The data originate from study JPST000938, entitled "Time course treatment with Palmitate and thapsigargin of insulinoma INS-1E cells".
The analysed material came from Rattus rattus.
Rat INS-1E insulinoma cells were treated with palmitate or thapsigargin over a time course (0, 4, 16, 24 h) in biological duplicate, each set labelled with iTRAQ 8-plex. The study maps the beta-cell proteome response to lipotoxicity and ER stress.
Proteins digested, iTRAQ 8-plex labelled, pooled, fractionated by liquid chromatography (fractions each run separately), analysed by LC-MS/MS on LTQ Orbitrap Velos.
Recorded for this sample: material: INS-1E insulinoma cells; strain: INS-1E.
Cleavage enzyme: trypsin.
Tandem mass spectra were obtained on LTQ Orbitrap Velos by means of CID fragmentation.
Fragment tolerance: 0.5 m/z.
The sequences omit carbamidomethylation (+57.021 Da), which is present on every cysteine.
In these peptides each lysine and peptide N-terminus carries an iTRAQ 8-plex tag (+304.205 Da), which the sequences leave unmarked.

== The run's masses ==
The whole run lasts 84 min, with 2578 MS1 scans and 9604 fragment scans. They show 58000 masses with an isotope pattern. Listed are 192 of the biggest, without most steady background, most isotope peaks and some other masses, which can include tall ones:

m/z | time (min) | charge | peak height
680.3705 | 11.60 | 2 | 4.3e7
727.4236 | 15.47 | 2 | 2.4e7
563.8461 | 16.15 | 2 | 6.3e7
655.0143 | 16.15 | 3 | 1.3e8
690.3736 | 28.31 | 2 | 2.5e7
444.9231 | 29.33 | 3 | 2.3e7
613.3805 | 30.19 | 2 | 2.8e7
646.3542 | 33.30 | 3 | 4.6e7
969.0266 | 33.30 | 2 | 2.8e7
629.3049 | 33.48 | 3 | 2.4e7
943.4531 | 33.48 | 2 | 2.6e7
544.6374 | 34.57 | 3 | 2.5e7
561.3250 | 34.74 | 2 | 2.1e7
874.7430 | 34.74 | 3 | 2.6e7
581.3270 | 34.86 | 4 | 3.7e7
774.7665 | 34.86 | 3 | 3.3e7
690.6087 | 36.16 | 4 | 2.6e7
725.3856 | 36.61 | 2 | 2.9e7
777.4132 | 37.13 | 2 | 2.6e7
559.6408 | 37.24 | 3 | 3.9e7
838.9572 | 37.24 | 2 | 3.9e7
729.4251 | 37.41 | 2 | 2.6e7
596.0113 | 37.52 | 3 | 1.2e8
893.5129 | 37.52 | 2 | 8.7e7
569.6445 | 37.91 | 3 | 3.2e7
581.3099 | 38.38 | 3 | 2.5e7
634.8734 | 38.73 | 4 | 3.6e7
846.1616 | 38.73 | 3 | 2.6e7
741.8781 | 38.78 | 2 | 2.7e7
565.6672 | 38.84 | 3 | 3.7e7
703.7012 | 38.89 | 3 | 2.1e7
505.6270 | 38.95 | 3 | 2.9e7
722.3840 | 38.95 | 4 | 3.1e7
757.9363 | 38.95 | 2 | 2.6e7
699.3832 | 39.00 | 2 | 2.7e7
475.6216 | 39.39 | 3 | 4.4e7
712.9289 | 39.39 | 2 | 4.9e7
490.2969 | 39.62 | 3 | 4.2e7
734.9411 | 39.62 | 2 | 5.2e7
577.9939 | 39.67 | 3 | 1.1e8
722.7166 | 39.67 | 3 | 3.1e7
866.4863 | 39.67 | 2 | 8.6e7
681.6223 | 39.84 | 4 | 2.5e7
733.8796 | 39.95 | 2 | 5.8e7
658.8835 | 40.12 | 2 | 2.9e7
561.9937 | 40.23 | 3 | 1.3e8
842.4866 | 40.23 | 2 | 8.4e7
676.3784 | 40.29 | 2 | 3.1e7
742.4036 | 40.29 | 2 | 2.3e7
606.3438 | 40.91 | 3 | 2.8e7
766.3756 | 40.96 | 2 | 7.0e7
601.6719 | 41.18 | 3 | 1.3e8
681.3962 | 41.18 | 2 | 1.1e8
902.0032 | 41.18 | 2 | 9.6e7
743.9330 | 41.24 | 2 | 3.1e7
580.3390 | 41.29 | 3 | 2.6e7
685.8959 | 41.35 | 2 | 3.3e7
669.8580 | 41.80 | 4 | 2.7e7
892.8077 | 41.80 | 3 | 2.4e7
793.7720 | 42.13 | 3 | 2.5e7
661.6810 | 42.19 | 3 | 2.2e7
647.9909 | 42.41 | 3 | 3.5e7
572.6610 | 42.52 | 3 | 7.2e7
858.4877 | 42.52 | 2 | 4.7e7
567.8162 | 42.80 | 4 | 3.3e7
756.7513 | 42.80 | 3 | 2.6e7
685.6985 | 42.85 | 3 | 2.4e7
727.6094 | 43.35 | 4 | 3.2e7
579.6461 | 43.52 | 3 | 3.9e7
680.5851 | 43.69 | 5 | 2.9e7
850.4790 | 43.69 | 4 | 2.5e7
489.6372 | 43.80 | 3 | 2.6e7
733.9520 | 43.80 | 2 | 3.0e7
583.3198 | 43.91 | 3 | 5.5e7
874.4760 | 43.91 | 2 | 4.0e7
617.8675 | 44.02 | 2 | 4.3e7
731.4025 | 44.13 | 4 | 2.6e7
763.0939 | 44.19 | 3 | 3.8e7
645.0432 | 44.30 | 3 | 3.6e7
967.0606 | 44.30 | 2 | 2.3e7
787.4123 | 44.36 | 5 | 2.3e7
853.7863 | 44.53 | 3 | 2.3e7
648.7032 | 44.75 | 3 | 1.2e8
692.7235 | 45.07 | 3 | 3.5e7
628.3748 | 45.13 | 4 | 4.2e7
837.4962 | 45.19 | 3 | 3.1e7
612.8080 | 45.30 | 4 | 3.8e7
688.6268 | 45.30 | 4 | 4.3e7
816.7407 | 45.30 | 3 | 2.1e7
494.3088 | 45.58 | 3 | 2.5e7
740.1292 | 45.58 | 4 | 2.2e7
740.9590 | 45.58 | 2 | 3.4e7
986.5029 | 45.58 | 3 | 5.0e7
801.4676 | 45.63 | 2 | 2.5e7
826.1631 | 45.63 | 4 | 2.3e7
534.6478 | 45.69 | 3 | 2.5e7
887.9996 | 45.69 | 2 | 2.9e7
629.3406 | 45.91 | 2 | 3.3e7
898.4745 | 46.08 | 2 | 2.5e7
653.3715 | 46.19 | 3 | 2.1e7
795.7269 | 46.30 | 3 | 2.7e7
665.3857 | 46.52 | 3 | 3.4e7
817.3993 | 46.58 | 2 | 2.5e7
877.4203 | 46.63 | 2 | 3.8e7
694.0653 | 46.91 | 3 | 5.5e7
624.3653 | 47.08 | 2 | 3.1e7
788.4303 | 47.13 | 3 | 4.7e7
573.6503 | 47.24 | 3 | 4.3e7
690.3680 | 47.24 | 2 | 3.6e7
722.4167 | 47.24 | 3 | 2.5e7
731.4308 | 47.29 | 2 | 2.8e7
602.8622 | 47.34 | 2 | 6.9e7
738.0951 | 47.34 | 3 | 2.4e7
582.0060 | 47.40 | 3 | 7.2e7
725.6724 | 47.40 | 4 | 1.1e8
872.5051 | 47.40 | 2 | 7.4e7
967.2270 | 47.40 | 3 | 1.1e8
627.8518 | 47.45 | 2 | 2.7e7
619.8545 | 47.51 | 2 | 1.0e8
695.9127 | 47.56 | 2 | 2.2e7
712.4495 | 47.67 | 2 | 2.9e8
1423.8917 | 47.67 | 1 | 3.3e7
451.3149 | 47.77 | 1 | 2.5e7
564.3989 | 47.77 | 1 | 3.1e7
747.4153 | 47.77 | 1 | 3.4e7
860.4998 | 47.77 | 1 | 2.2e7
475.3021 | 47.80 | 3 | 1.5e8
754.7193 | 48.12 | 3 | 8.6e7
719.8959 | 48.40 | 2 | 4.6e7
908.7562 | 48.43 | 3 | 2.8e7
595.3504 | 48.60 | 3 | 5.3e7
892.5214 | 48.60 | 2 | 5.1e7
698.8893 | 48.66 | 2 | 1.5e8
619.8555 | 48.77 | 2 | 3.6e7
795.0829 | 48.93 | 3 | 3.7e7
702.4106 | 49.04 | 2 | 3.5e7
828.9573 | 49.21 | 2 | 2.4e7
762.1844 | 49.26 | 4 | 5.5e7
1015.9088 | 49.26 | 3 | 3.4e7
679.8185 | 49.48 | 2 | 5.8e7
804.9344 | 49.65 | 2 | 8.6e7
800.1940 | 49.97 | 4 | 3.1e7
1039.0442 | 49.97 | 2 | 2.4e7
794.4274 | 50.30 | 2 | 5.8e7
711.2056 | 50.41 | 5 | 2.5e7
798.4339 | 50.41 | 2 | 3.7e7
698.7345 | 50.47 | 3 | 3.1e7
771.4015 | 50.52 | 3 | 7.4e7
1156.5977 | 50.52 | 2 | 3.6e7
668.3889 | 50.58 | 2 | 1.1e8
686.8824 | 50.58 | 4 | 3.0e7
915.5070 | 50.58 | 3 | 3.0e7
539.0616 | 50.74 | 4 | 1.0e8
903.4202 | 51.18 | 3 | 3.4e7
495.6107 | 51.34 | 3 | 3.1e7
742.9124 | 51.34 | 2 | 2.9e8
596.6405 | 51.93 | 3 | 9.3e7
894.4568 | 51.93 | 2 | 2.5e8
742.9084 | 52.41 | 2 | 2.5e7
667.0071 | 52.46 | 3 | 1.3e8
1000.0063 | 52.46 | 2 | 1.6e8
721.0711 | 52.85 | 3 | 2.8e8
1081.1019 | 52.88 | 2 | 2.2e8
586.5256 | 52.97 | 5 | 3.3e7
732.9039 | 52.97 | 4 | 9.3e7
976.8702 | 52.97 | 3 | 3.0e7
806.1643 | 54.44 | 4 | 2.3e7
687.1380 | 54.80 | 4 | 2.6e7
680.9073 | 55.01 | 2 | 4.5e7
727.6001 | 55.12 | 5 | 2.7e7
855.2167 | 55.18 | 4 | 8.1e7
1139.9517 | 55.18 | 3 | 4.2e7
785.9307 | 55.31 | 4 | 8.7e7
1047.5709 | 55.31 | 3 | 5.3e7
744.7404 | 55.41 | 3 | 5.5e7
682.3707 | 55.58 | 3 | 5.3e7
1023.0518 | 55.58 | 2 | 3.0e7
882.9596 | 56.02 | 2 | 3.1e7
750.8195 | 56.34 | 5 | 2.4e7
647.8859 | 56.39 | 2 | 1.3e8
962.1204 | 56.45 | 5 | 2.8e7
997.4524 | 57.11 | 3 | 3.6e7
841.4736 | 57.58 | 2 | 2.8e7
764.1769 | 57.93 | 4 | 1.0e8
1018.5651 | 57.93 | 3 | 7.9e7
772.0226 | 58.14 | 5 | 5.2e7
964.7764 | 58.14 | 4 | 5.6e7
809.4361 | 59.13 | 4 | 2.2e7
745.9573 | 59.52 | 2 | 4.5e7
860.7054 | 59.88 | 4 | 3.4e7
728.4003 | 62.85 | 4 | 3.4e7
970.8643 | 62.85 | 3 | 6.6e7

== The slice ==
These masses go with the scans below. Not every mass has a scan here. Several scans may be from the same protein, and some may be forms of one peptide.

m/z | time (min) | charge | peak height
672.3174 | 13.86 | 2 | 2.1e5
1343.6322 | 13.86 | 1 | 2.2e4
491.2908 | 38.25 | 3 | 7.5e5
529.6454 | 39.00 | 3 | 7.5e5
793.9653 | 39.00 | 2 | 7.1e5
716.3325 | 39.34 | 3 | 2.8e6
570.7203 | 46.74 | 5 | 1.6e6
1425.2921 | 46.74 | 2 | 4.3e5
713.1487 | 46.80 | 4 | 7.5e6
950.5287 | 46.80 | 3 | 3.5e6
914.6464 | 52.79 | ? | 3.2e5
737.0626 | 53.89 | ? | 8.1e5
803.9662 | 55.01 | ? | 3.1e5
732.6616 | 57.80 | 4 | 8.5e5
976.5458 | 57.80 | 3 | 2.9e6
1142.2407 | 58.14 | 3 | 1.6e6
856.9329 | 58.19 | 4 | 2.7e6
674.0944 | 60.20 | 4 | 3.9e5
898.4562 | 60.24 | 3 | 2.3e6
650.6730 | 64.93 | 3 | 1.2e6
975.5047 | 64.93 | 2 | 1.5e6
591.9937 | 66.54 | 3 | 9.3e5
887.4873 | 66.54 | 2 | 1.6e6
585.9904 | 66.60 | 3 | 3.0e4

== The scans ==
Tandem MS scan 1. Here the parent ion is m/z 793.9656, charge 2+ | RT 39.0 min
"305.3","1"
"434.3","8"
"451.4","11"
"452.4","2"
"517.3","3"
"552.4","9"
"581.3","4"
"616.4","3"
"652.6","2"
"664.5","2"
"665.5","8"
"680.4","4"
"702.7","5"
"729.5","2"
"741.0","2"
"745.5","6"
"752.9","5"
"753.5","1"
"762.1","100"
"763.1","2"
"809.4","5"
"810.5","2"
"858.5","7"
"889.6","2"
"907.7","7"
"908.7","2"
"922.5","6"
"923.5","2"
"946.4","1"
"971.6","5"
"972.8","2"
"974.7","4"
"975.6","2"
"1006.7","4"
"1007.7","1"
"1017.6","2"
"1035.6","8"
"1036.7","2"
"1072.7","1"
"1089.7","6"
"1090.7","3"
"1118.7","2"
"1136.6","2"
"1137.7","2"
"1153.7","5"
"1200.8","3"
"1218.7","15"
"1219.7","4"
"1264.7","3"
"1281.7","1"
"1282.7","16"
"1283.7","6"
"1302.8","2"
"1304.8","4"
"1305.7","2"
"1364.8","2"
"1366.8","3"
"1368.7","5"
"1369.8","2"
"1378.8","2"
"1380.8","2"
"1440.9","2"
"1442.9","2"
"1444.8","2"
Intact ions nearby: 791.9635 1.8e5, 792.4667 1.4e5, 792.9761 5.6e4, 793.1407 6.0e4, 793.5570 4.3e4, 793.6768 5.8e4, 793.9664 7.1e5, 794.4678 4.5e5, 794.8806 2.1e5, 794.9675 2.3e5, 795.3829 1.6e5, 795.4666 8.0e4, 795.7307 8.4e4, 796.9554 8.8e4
Potential peptides: {"EM[+15.9949]VEIITK": "99%"}
Protein: Mitochondrial-processing peptidase subunit alpha (Pmpca, P20069, Rattus norvegicus)
Explained peaks:
451.4 → y1
452.4 → y1 isotope
552.4 → y2
581.3 → b2
665.5 → y3
680.4 → b3
809.4 → b4
810.5 → b4 isotope
889.6 → y5-H2O
907.7 → y5
908.7 → y5 isotope
922.5 → b5
923.5 → b5 isotope
1006.7 → y6
1007.7 → y6 isotope
1017.6 → b6-H2O
1035.6 → b6
1036.7 → b6 isotope
1118.7 → b7-H2O
1136.6 → b7
1137.7 → b7 isotope
1153.7 → y7

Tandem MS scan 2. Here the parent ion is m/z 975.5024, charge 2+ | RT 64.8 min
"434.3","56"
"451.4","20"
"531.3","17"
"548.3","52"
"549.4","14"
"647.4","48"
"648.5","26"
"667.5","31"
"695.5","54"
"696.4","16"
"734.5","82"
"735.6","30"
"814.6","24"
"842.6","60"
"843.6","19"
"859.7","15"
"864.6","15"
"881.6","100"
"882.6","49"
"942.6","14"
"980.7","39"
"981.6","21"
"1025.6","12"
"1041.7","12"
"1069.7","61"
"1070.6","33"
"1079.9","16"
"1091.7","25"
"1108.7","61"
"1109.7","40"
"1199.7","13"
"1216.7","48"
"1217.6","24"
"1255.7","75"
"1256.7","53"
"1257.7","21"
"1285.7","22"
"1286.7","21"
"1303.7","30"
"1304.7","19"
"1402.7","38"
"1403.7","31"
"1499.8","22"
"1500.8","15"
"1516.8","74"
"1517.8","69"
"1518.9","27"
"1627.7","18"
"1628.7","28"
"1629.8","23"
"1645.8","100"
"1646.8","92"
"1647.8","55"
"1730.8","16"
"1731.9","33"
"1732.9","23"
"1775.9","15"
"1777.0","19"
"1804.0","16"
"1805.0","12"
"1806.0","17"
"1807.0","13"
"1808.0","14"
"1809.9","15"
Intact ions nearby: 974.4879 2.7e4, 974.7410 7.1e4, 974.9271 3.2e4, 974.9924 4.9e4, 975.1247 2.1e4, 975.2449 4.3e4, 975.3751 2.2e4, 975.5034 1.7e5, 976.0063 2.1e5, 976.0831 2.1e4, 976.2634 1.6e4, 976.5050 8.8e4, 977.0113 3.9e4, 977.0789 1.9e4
Potential peptides: {"ENFFQVFSPVFER": "99%"}
Protein: DnaJ homolog subfamily C member 2 (Dnajc2, Q7TQ20, Rattus norvegicus)
Explained peaks:
434.3 → b1
451.4 → y3
531.3 → b2-NH3
548.3 → b2
549.4 → b2 isotope
647.4 → y5
648.5 → y5 isotope
667.5 → a3
695.5 → b3
696.4 → b3 isotope
734.5 → y6
735.6 → y6 isotope
814.6 → a4
842.6 → b4
843.6 → b4 isotope
864.6 → y7-NH3
881.6 → y7
882.6 → y7 isotope
942.6 → a5
980.7 → y8
981.6 → y8 isotope
1041.7 → a6
1069.7 → b6
1070.6 → b6 isotope
1091.7 → y9-NH3
1108.7 → y9
1109.7 → y9 isotope
1199.7 → b7-NH3
1216.7 → b7
1217.6 → b7 isotope
1255.7 → y10
1256.7 → y10 isotope
1285.7 → b8-H2O
1303.7 → b8
1304.7 → b8 isotope
1402.7 → y11
1403.7 → y11 isotope
1499.8 → b10 or y12-NH3
1516.8 → y12
1517.8 → y12 isotope
1775.9 → b12
1777.0 → b12 isotope

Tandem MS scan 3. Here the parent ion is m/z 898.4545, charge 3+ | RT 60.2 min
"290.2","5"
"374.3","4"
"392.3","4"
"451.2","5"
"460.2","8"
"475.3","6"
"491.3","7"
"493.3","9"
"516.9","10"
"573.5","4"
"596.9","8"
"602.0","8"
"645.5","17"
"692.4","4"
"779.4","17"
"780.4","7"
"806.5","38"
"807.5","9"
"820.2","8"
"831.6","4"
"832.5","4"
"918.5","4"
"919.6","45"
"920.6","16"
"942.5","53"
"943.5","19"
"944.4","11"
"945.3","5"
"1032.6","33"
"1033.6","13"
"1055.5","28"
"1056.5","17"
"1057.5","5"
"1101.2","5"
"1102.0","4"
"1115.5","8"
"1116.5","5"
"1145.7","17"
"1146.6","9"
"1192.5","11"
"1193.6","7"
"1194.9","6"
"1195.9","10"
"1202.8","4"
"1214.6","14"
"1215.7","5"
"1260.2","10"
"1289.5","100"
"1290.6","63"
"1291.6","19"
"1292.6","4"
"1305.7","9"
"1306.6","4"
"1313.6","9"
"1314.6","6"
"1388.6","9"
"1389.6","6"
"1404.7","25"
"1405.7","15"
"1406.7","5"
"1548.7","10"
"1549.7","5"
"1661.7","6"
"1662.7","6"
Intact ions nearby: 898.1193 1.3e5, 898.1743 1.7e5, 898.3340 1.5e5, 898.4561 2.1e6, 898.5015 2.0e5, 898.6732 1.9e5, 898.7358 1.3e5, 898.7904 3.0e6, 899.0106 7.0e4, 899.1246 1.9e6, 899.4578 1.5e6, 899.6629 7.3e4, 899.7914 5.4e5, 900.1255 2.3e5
Potential peptides: {"STPTDLILCVPHLYSCLEDR": "99%"}
Protein: Cytoskeleton-associated protein 5 (Ckap5, A0A8I6ALB1, Rattus norvegicus)
Explained peaks:
290.2 → y2
392.3 → b1
475.3 → b2-H2O
493.3 → b2
516.9 → y12^3 or b7^2
596.9 → y9^2
645.5 → y10^2
692.4 → y5
779.4 → y6
780.4 → y6 isotope
806.5 → b5
807.5 → b5 isotope
820.2 → b12^2
831.6 → y13^2
919.6 → b6
920.6 → b6 isotope
942.5 → y7
943.5 → y7 isotope
1032.6 → b7
1033.6 → b7 isotope
1055.5 → y8
1056.5 → y8 isotope
1101.2 → y18^2
1145.7 → b8
1146.6 → b8 isotope
1192.5 → y9
1193.6 → y9 isotope
1202.8 → b18^2
1260.2 → b19^2
1289.5 → y10
1290.6 → y10 isotope
1305.7 → b9
1306.6 → b9 isotope
1388.6 → y11
1389.6 → y11 isotope
1404.7 → b10
1405.7 → b10 isotope
1548.7 → y12
1549.7 → y12 isotope
1661.7 → y13
1662.7 → y13 isotope

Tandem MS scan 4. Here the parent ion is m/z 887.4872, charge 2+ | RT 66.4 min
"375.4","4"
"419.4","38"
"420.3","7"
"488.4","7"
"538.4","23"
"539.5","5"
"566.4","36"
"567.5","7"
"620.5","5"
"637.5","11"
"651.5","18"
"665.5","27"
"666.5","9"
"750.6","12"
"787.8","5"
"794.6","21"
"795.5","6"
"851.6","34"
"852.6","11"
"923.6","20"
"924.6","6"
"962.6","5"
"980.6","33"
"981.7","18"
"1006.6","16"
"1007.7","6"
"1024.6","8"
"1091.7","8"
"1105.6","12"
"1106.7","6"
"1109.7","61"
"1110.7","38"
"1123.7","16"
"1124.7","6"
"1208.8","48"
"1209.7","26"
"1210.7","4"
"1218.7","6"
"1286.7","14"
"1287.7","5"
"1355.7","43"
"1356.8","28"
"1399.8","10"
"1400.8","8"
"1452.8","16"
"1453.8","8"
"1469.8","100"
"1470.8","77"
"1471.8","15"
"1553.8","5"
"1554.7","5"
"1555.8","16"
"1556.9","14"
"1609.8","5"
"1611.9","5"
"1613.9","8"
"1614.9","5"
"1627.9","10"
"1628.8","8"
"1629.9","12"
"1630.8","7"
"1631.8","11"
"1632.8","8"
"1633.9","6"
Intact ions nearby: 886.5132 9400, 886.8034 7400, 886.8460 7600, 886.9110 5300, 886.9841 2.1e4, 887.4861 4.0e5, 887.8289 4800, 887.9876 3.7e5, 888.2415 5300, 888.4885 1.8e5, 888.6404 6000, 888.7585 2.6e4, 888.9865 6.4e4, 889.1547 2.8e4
Potential peptides: {"NFVEETVYLLSR": "99%"}
Protein: Vacuolar protein sorting-associated protein 41 homolog (Vps41, A0A8I5ZWM9, Rattus norvegicus)
Explained peaks:
375.4 → y3
419.4 → b1
420.3 → b1 isotope
488.4 → y4
538.4 → a2
566.4 → b2
567.5 → b2 isotope
637.5 → a3
651.5 → y5
665.5 → b3
666.5 → b3 isotope
750.6 → y6
794.6 → b4
795.5 → b4 isotope
851.6 → y7
852.6 → y7 isotope
923.6 → b5
924.6 → b5 isotope
962.6 → y8-H2O
980.6 → y8
981.7 → y8 isotope
1006.6 → b6-H2O
1024.6 → b6
1091.7 → y9-H2O
1105.6 → b7-H2O
1109.7 → y9
1110.7 → y9 isotope
1123.7 → b7
1124.7 → b7 isotope
1208.8 → y10
1209.7 → y10 isotope
1286.7 → b8
1287.7 → b8 isotope
1355.7 → y11
1356.8 → y11 isotope
1399.8 → b9
1400.8 → b9 isotope

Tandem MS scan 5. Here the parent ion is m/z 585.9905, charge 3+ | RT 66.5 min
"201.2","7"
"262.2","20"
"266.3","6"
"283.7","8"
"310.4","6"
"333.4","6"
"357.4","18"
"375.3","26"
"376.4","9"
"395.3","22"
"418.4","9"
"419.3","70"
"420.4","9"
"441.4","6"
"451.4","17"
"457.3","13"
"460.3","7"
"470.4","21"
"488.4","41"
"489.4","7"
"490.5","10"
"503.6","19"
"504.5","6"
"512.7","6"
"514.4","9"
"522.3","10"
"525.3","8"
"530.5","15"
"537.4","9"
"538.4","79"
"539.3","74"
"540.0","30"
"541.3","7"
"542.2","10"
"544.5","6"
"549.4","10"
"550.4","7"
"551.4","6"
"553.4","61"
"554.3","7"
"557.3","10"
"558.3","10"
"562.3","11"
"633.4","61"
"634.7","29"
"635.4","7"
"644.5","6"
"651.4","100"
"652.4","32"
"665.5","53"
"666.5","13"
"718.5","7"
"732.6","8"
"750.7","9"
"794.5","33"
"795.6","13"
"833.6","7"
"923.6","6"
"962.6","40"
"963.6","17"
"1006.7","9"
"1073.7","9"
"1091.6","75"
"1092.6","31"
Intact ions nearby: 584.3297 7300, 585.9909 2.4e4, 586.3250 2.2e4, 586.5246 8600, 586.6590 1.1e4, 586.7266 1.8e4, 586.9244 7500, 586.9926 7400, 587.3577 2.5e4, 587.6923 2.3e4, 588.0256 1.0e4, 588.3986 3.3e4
Against scan 4, this peptide measures about 18.01 Da lighter. Recurring here: that scan's b1, b3, b4, b5, y3, y4 and y5. Moved by the same mass: scan 4's b6 to 1006.7, y7 to 833.6, y8 to 962.6, y9 to 1091.6.
Potential peptides: {"NFVEET[-18.0106]VYLLSR": "85%"}
Protein: Vacuolar protein sorting-associated protein 41 homolog (Vps41, A0A8I5ZWM9, Rattus norvegicus)
Explained peaks:
262.2 → y2
283.7 → b2^2
357.4 → y3-H2O
375.3 → y3
376.4 → y3 isotope
419.3 → b1
420.4 → b1 isotope
470.4 → y4-H2O
488.4 → y4
489.4 → y4 isotope
537.4 → y9-H2O^2
538.4 → a2
544.5 → b7-H2O^2
549.4 → b2-NH3
553.4 → b7^2
633.4 → y5-H2O
651.4 → y5
652.4 → y5 isotope
665.5 → b3
666.5 → b3 isotope
794.5 → b4
795.6 → b4 isotope
833.6 → y7
923.6 → b5
962.6 → y8
963.6 → y8 isotope
1006.7 → b6
1073.7 → y9-H2O
1091.6 → y9
1092.6 → y9 isotope

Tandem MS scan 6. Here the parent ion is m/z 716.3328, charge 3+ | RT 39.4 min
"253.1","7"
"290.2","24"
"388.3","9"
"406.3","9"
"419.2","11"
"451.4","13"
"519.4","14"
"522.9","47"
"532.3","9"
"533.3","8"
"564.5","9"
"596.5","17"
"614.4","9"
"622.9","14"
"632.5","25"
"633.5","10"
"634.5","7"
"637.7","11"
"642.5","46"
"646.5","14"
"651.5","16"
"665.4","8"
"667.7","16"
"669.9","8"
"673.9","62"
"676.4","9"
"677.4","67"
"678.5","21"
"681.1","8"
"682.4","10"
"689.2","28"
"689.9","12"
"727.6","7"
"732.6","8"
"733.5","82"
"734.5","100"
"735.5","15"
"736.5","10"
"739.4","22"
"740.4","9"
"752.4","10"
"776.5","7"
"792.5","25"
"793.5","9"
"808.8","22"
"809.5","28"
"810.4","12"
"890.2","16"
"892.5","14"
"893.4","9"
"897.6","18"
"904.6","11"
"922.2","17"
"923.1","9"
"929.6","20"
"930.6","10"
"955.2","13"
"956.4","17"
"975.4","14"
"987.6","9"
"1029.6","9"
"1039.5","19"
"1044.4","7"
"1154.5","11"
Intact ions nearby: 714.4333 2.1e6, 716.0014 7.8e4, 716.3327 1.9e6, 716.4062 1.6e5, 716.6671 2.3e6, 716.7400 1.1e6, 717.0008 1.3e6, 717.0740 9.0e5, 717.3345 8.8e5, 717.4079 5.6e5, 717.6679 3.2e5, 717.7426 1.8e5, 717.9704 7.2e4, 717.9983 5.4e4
Potential peptides: {"TLLCHDM[+15.9949]M[+15.9949]GGYLEDR": "99%"}
Protein: Cytosolic endo-beta-N-acetylglucosaminidase (Engase, A6HL61, Rattus norvegicus)
Explained peaks:
290.2 → y2
406.3 → b1
419.2 → y3
519.4 → b2
522.9 → b6^2
532.3 → y4
596.5 → b7^2
614.4 → b3-H2O
632.5 → b3
633.5 → b3 isotope
752.4 → y6
792.5 → b4
793.5 → b4 isotope
809.5 → y7
810.4 → y7 isotope
929.6 → b5 or b13^2
956.4 → y8
1044.4 → b6

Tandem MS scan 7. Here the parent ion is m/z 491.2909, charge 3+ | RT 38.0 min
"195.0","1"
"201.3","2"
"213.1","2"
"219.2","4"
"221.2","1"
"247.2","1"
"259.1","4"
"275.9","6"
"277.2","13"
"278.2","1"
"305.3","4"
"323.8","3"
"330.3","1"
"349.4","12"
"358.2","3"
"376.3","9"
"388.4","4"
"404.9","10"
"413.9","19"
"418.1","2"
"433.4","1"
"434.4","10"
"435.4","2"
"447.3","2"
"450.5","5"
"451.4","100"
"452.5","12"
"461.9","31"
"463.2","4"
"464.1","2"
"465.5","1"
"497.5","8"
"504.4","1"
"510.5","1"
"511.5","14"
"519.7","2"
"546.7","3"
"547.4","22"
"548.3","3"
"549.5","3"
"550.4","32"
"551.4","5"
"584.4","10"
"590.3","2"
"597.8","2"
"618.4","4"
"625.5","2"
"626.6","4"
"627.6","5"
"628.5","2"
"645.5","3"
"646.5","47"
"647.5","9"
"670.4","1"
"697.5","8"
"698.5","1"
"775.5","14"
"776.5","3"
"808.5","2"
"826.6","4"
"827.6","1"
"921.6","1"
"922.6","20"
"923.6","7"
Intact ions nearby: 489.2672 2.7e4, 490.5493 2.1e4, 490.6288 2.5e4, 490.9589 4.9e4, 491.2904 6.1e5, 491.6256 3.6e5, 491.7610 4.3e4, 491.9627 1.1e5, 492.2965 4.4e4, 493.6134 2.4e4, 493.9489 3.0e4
Potential peptides: {"ELVEM[+15.9949]VK": "99%"}
Protein: DnaJ homolog subfamily C member 2 (Dnajc2, Q7TQ20, Rattus norvegicus)
Explained peaks:
275.9 → y2^2
349.4 → y3^2
388.4 → b4^2
404.9 → y4-H2O^2
413.9 → y4^2
434.4 → b1
435.4 → b1 isotope
451.4 → y1
452.5 → y1 isotope
461.9 → b5^2
463.2 → y5^2
511.5 → b6^2
547.4 → b2
548.3 → b2 isotope
550.4 → y2
551.4 → y2 isotope
646.5 → b3
647.5 → b3 isotope
697.5 → y3
698.5 → y3 isotope
775.5 → b4
776.5 → b4 isotope
826.6 → y4
827.6 → y4 isotope
922.6 → b5
923.6 → b5 isotope

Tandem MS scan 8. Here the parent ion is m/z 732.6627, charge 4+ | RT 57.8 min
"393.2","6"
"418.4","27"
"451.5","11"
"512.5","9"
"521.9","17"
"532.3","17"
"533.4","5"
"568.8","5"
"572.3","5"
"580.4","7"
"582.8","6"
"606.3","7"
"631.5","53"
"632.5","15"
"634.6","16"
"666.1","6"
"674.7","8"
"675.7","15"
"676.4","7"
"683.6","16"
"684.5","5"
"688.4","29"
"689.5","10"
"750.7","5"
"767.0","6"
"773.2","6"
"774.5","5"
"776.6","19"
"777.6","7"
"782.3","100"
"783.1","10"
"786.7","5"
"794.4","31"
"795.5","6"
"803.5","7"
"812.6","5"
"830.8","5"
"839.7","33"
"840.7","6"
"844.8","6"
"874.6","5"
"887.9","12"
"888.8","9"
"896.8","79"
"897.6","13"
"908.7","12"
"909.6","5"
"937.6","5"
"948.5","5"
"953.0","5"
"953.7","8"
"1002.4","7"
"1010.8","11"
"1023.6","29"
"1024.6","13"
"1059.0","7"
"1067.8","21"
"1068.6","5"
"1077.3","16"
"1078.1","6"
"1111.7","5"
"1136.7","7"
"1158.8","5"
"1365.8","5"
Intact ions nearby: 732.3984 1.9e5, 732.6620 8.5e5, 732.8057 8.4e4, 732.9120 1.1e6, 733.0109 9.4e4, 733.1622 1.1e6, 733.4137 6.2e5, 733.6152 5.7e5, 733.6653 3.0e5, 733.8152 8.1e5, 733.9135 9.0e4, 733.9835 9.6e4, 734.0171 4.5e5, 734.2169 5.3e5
Potential peptides: {"INVYNDLNDPVVRPLGSENLLLR": "99%"}
Protein: Phospholipid-transporting ATPase (Atp11a, D4A7K5, Rattus norvegicus)
Explained peaks:
418.4 → b1
451.5 → y8^2
512.5 → b6^2
521.9 → y14^3
532.3 → b2
533.4 → b2 isotope
631.5 → b3
632.5 → b3 isotope
634.6 → y11^2
776.6 → b4-H2O
777.6 → b4-H2O isotope
782.3 → y14^2
794.4 → b4
795.5 → b4 isotope
839.7 → y15^2
896.8 → y16^2
908.7 → b5
909.6 → b5 isotope
1010.8 → y18^2
1023.6 → b6
1024.6 → b6 isotope
1067.8 → y19^2
1077.3 → b17-H2O^2
1111.7 → y10
1136.7 → b7
1365.8 → b9

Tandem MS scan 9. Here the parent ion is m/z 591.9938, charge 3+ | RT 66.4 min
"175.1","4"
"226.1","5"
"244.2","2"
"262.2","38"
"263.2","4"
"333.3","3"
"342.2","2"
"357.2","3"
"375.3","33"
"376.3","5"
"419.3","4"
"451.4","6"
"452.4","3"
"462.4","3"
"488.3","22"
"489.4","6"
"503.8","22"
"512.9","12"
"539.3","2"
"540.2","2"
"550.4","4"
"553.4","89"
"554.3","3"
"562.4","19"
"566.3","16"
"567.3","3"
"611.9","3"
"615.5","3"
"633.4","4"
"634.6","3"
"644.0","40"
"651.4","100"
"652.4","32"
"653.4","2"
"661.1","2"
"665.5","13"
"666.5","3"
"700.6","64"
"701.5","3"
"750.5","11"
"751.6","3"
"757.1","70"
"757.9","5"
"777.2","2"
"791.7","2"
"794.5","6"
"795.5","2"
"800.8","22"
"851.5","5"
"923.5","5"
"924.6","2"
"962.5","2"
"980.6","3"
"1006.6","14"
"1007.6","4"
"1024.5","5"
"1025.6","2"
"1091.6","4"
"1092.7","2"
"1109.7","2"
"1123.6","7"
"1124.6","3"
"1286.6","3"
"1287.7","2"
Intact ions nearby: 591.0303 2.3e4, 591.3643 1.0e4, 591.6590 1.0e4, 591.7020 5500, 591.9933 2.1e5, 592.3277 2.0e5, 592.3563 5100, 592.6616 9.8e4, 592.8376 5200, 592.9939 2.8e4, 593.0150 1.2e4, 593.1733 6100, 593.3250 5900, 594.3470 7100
The same neutral mass as scan 4, at another charge and at about the same time. Shared peaks include scan 4's b8, y3, y4, y5, y6, y7, y8 and y9.
Potential peptides: {"NFVEETVYLLSR": "99%"}
Protein: Vacuolar protein sorting-associated protein 41 homolog (Vps41, A0A8I5ZWM9, Rattus norvegicus)
Explained peaks:
175.1 → y1
262.2 → y2
357.2 → y3-H2O
375.3 → y3
376.3 → y3 isotope
419.3 → b1
488.3 → y4
489.4 → y4 isotope
503.8 → b6-H2O^2
512.9 → b6^2
553.4 → b7-H2O^2
562.4 → b7^2
566.3 → b2
567.3 → b2 isotope
633.4 → y5-H2O
644.0 → b8^2
651.4 → y5
652.4 → y5 isotope
665.5 → b3
666.5 → b3 isotope
700.6 → b9^2
750.5 → y6
751.6 → y6 isotope
757.1 → b10^2
794.5 → b4
795.5 → b4 isotope
800.8 → b11^2
851.5 → y7
923.5 → b5
924.6 → b5 isotope
962.5 → y8-H2O
980.6 → y8
1006.6 → b6-H2O
1024.5 → b6
1025.6 → b6 isotope
1091.6 → y9-H2O
1092.7 → y9-H2O isotope
1109.7 → y9
1123.6 → b7
1124.6 → b7 isotope
1286.6 → b8
1287.7 → b8 isotope

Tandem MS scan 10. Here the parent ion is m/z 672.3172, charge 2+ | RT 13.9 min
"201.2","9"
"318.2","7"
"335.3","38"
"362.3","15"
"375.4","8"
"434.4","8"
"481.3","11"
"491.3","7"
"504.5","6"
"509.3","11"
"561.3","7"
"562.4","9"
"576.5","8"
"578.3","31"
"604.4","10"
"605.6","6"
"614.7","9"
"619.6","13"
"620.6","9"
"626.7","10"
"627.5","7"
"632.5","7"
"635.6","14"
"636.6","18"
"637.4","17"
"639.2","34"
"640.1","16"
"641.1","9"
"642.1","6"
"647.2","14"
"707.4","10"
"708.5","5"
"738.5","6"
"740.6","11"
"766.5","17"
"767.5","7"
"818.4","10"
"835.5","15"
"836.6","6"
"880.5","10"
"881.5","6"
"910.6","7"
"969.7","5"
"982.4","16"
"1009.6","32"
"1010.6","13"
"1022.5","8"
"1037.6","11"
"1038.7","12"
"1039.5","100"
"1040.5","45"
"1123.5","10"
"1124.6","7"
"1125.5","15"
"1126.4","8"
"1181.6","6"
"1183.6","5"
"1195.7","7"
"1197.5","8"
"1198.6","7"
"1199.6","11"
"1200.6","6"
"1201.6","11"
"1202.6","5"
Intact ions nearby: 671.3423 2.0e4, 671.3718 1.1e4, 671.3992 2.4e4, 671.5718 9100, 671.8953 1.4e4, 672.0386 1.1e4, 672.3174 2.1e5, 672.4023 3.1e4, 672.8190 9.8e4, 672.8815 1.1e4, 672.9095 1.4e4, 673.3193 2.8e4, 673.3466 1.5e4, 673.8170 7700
Potential peptides: {"GFQENECR": "99%"}
Protein: Vacuolar protein sorting-associated protein 41 homolog (Vps41, A0A8I5ZWM9, Rattus norvegicus)
Explained peaks:
318.2 → y2-NH3
335.3 → y2
362.3 → b1
481.3 → a2
491.3 → b2-H2O
509.3 → b2
561.3 → y4-NH3
578.3 → y4
619.6 → b3-H2O
637.4 → b3
707.4 → y5
708.5 → y5 isotope
738.5 → a4
766.5 → b4
767.5 → b4 isotope
818.4 → y6-NH3
835.5 → y6
836.6 → y6 isotope
880.5 → b5
881.5 → b5 isotope
982.4 → y7
1009.6 → b6
1010.6 → b6 isotope

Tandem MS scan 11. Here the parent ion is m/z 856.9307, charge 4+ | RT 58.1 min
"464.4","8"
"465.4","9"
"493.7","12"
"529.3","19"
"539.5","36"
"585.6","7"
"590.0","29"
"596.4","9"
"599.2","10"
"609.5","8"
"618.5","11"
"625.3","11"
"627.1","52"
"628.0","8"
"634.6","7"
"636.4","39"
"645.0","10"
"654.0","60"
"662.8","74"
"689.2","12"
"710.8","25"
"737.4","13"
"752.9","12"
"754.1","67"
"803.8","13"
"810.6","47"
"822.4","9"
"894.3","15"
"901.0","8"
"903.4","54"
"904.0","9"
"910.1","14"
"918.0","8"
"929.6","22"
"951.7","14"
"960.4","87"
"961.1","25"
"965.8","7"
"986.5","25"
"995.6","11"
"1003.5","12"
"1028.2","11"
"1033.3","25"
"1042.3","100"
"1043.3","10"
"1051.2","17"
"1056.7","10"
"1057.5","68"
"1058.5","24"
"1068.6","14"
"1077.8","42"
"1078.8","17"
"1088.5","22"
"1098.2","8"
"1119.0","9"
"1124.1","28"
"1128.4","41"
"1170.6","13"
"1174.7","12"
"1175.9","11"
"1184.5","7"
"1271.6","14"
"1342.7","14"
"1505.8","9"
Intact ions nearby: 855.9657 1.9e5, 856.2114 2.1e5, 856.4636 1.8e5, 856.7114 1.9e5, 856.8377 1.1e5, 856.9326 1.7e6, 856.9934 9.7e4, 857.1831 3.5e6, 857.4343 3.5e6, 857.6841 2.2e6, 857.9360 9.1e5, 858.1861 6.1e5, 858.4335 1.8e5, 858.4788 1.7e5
Potential peptides: {"CGDYEGALTAYTQALSLGATPQDQAILHR": "99%"}
Protein: Protein unc-45 homolog A (Unc45a, Q32PZ3, Rattus norvegicus)
Explained peaks:
465.4 → b1
539.5 → y9^2
590.0 → y10^2
609.5 → y5
636.4 → b9^2
654.0 → y12^2
710.8 → y13^2
737.4 → y6
754.1 → y14^2
810.6 → y15^2
901.0 → y17-H2O^2
903.4 → b14^2
910.1 → y17^2
929.6 → b5
960.4 → b15^2 or y18^2
986.5 → b6
1003.5 → b16^2
1033.3 → y19-H2O^2
1042.3 → y19^2
1051.2 → b17-H2O^2
1057.5 → b7
1058.5 → b7 isotope
1077.8 → y9 or y20^2
1088.5 → b18^2
1124.1 → b19^2
1128.4 → y21^2
1170.6 → b8
1174.7 → b20^2
1184.5 → y22^2
1271.6 → b9
1342.7 → b10
1505.8 → b11

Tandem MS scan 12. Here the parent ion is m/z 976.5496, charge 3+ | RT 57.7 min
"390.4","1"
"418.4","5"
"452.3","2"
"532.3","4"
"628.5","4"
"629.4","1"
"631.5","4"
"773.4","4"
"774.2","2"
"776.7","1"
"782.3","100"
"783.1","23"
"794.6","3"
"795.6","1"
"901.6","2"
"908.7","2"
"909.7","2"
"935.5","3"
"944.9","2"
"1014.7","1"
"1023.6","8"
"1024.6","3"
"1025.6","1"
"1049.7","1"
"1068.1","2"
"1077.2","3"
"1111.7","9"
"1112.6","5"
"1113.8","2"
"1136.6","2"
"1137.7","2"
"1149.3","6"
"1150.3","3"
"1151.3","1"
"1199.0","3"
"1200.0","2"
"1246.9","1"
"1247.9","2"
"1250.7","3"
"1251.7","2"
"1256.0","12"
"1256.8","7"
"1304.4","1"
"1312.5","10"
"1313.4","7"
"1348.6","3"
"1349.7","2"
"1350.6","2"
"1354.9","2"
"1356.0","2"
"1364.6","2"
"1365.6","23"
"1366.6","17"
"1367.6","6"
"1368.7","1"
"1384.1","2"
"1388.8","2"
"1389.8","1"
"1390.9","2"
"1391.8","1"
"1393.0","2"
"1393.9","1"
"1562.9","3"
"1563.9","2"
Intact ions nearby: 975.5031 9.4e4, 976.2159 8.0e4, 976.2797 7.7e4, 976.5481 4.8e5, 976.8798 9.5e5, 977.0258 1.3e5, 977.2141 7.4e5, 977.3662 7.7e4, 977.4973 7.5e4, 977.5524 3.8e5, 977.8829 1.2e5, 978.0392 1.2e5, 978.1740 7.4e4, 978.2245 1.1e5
Same neutral mass as scan 8, in a different charge state and at about the same time. Recurring here: scan 8's b2, b3, b4, b5, b6, b9, y10 and y14^2.
Potential peptides: {"INVYNDLNDPVVRPLGSENLLLR": "99%"}
Protein: Phospholipid-transporting ATPase (Atp11a, D4A7K5, Rattus norvegicus)
Explained peaks:
418.4 → b1
532.3 → b2
628.5 → y5
629.4 → y5 isotope
631.5 → b3
782.3 → y14^2
794.6 → b4
795.6 → b4 isotope
908.7 → b5
909.7 → b5 isotope
1023.6 → b6
1024.6 → b6 isotope
1077.2 → b17-H2O^2
1111.7 → y10
1112.6 → y10 isotope
1149.3 → y20^2
1250.7 → b8
1251.7 → b8 isotope
1256.0 → y22^2
1312.5 → b21-NH3^2
1348.6 → b9-NH3
1349.7 → b9-NH3 isotope
1365.6 → b9
1366.6 → b9 isotope
1562.9 → y14
1563.9 → y14 isotope

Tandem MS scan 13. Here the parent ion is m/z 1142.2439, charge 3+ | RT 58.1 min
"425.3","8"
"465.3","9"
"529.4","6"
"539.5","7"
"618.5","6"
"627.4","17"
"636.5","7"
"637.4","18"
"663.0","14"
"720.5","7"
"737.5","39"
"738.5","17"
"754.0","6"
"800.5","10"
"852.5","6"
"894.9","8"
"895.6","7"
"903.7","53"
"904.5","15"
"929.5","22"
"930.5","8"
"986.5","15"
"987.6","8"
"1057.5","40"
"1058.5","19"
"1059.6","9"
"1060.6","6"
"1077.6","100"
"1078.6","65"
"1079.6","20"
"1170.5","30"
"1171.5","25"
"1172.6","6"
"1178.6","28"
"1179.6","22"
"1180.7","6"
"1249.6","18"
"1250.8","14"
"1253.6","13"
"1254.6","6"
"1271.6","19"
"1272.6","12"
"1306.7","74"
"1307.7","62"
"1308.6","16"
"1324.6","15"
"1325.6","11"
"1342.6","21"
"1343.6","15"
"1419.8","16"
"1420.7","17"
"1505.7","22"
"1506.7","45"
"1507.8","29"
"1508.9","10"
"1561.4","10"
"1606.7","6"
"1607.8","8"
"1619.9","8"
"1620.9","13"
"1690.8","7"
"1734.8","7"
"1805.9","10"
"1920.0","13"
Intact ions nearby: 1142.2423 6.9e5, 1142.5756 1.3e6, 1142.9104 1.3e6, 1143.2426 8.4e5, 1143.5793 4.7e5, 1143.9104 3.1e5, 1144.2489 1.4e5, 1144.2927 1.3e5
Same neutral mass as scan 11, in a different charge state and at about the same time. The peaks in common include scan 11's b9, b9^2, b10, b11, b14^2, y6, y9^2 and y14^2.
Potential peptides: {"CGDYEGALTAYTQALSLGATPQDQAILHR": "99%"}
Protein: Protein unc-45 homolog A (Unc45a, Q32PZ3, Rattus norvegicus)
Explained peaks:
425.3 → y3
465.3 → b1
529.4 → b7^2
539.5 → y9^2
636.5 → b9^2
637.4 → b3
720.5 → y6-NH3
737.5 → y6
738.5 → y6 isotope
754.0 → y14^2
800.5 → b4
852.5 → y7
894.9 → b14-H2O^2 or b14-NH3^2
903.7 → b14^2
929.5 → b5
930.5 → b5 isotope
986.5 → b6
987.6 → b6 isotope
1057.5 → b7
1058.5 → b7 isotope
1077.6 → y9 or y20^2
1170.5 → b8
1171.5 → b8 isotope
1178.6 → y10
1179.6 → y10 isotope
1249.6 → y11
1250.8 → y11 isotope
1253.6 → b9-H2O
1254.6 → b9-H2O isotope
1271.6 → b9
1272.6 → b9 isotope
1306.7 → y12
1307.7 → y12 isotope
1324.6 → b10-H2O
1325.6 → b10-H2O isotope
1342.6 → b10
1343.6 → b10 isotope
1419.8 → y13
1420.7 → y13 isotope
1505.7 → b11
1506.7 → y14
1507.8 → y14 isotope
1606.7 → b12
1619.9 → y15
1690.8 → y16
1734.8 → b13
1805.9 → b14
1920.0 → y18

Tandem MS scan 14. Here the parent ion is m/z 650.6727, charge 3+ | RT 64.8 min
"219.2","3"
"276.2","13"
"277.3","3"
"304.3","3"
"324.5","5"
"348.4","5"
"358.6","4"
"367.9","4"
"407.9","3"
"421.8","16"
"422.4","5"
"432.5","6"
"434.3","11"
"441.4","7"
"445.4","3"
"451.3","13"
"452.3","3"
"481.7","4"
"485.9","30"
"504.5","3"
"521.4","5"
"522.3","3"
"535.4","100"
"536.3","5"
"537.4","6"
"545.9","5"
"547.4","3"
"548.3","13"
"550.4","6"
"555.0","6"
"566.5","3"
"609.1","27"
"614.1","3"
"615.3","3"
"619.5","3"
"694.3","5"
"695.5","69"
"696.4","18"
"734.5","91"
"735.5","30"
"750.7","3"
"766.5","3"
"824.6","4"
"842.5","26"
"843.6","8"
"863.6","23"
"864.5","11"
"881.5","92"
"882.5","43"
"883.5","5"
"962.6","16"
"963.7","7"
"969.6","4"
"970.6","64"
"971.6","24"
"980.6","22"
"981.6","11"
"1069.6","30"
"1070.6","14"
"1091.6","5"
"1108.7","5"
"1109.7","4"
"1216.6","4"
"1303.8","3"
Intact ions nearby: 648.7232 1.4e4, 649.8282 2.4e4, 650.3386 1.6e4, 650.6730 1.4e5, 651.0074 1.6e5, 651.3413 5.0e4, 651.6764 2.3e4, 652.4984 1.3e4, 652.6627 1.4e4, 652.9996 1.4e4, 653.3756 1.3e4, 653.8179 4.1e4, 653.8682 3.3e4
The same neutral mass as scan 2, in a different charge state and at about the same time. Recurring here: scan 2's b6, b7, b8, y3, y6, y7, y8 and y9.
Potential peptides: {"ENFFQVFSPVFER": "99%"}
Protein: DnaJ homolog subfamily C member 2 (Dnajc2, Q7TQ20, Rattus norvegicus)
Explained peaks:
304.3 → y2
367.9 → y6^2
421.8 → b4^2
434.3 → b1
441.4 → y7^2
451.3 → y3
452.3 → y3 isotope
485.9 → b5^2
535.4 → b6^2
548.3 → b2
550.4 → y4
555.0 → y9^2
609.1 → b7^2
695.5 → b3
696.4 → b3 isotope
734.5 → y6
735.5 → y6 isotope
842.5 → b4
843.6 → b4 isotope
863.6 → y7-H2O
864.5 → y7-H2O isotope
881.5 → y7
882.5 → y7 isotope
962.6 → y8-H2O
963.7 → y8-H2O isotope
970.6 → b5
971.6 → b5 isotope
980.6 → y8
981.6 → y8 isotope
1069.6 → b6
1070.6 → b6 isotope
1091.6 → y9-NH3
1108.7 → y9
1109.7 → y9 isotope
1216.6 → b7
1303.8 → b8

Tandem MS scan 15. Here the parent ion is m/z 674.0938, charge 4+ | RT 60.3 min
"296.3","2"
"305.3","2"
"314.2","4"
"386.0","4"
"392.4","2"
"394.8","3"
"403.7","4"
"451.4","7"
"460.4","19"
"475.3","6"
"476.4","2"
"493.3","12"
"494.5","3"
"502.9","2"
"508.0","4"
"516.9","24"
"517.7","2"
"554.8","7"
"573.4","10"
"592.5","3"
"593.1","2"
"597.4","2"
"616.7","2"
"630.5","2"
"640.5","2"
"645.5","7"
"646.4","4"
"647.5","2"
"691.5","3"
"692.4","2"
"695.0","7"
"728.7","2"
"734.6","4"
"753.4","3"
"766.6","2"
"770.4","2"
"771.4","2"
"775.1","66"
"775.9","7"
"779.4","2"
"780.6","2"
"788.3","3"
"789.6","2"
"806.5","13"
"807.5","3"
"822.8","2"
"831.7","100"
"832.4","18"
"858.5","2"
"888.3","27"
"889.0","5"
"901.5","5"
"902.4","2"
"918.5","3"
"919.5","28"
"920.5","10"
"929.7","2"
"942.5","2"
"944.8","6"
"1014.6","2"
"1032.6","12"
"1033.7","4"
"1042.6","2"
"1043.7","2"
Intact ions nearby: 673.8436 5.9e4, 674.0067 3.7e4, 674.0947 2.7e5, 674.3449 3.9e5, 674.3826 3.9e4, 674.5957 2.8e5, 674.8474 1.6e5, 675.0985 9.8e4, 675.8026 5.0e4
The same neutral mass as scan 3, in a different charge state and at about the same time. Recurring here: that scan's b1, b2, b5, b6, b7, y10^2 and y13^2.
Potential peptides: {"STPTDLILCVPHLYSCLEDR": "99%"}
Protein: Cytoskeleton-associated protein 5 (Ckap5, A0A8I6ALB1, Rattus norvegicus)
Explained peaks:
392.4 → b1
460.4 → b6^2
475.3 → b2-H2O
476.4 → b2-H2O isotope
493.3 → b2
494.5 → b2 isotope
516.9 → b7^2 or y12^3
573.4 → b8^2 or b3-NH3
645.5 → y10^2
691.5 → b4
695.0 → y11^2
775.1 → y12^2
788.3 → b5-H2O
806.5 → b5
807.5 → b5 isotope
831.7 → y13^2
888.3 → y14^2
901.5 → b6-H2O
902.4 → b6-H2O isotope
919.5 → b6
920.5 → b6 isotope
944.8 → y15^2
1014.6 → b7-H2O
1032.6 → b7
1033.7 → b7 isotope

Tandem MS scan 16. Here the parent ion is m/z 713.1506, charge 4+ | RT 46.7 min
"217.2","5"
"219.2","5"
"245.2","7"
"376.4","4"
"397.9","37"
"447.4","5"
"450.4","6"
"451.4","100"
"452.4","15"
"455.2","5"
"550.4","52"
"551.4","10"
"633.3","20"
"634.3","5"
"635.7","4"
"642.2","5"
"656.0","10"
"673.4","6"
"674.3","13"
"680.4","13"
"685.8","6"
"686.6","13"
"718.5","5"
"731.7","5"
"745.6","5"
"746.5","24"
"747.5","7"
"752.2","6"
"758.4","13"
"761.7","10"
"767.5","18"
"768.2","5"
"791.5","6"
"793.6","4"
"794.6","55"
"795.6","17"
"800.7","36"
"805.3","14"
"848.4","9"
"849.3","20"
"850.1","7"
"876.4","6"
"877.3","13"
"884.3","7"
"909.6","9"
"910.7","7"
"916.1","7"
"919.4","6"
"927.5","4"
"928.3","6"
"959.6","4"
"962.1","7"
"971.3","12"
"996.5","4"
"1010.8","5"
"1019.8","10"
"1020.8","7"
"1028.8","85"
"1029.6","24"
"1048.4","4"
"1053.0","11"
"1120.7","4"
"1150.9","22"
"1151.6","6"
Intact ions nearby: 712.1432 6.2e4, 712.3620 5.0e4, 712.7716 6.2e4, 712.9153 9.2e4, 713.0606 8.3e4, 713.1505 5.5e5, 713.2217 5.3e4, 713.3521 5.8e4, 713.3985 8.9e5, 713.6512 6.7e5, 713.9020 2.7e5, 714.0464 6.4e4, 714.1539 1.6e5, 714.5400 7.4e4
Potential peptides: {"AQELPAKDFSGTSDPFVK": "99%"}
Protein: Synaptotagmin-7 (Syt7, Q62747, Rattus norvegicus)
Explained peaks:
376.4 → b1
397.9 → y4^2
451.4 → y1
452.4 → y1 isotope
550.4 → y2
551.4 → y2 isotope
633.3 → b3
634.3 → b3 isotope
674.3 → b7^2
680.4 → y3-NH3
718.5 → a4
746.5 → b4
747.5 → b4 isotope
794.6 → y4
795.6 → y4 isotope
805.3 → b9^2
848.4 → b10^2
877.3 → b11^2
909.6 → y5
927.5 → b12^2
971.3 → b13^2
996.5 → y6
1019.8 → b14-H2O^2
1028.8 → b14^2
1053.0 → y14^2
1150.9 → b16^2

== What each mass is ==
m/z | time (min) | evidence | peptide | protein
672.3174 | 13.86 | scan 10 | GFQENECR | Vps41
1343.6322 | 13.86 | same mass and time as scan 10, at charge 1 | GFQENECR | Vps41
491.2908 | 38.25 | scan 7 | ELVEM[+15.9949]VK | Dnajc2
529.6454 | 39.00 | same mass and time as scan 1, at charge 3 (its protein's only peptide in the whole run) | EM[+15.9949]VEIITK | Pmpca (rests on one peptide)
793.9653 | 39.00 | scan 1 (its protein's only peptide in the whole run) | EM[+15.9949]VEIITK | Pmpca (rests on one peptide)
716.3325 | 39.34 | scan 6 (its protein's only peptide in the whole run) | TLLCHDM[+15.9949]M[+15.9949]GGYLEDR | Engase (rests on one peptide)
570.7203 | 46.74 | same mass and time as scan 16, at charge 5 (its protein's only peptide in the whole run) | AQELPAKDFSGTSDPFVK | Syt7 (rests on one peptide)
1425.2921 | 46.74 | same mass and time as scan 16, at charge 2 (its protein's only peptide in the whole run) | AQELPAKDFSGTSDPFVK | Syt7 (rests on one peptide)
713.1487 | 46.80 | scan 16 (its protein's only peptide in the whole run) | AQELPAKDFSGTSDPFVK | Syt7 (rests on one peptide)
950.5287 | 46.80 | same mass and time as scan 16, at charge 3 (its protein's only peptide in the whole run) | AQELPAKDFSGTSDPFVK | Syt7 (rests on one peptide)
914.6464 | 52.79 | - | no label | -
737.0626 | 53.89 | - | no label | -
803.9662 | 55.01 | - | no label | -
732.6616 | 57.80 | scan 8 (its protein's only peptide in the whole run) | INVYNDLNDPVVRPLGSENLLLR | Atp11a (rests on one peptide)
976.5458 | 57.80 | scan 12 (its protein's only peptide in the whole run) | INVYNDLNDPVVRPLGSENLLLR | Atp11a (rests on one peptide)
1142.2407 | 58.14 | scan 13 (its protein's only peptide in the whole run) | CGDYEGALTAYTQALSLGATPQDQAILHR | Unc45a (rests on one peptide)
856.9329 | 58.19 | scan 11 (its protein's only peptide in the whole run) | CGDYEGALTAYTQALSLGATPQDQAILHR | Unc45a (rests on one peptide)
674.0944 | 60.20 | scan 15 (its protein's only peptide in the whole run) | STPTDLILCVPHLYSCLEDR | Ckap5 (rests on one peptide)
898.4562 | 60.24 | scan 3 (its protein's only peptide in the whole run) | STPTDLILCVPHLYSCLEDR | Ckap5 (rests on one peptide)
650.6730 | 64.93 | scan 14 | ENFFQVFSPVFER | Dnajc2
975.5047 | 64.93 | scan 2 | ENFFQVFSPVFER | Dnajc2
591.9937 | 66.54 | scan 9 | NFVEETVYLLSR | Vps41
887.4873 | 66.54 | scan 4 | NFVEETVYLLSR | Vps41
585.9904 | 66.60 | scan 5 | NFVEET[-18.0106]VYLLSR | Vps41

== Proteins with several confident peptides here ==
- Scans 2, 7 and 14: 2 peptides of DnaJ homolog subfamily C member 2 (Dnajc2, Q7TQ20, Rattus norvegicus). These scans cover residues 176-188 and 598-604 of its 621 residues.
- Scans 4, 5, 9 and 10: 2 peptides of Vacuolar protein sorting-associated protein 41 homolog (Vps41, A0A8I5ZWM9, Rattus norvegicus). These scans cover residues 342-349 and 667-678 of its 870 residues.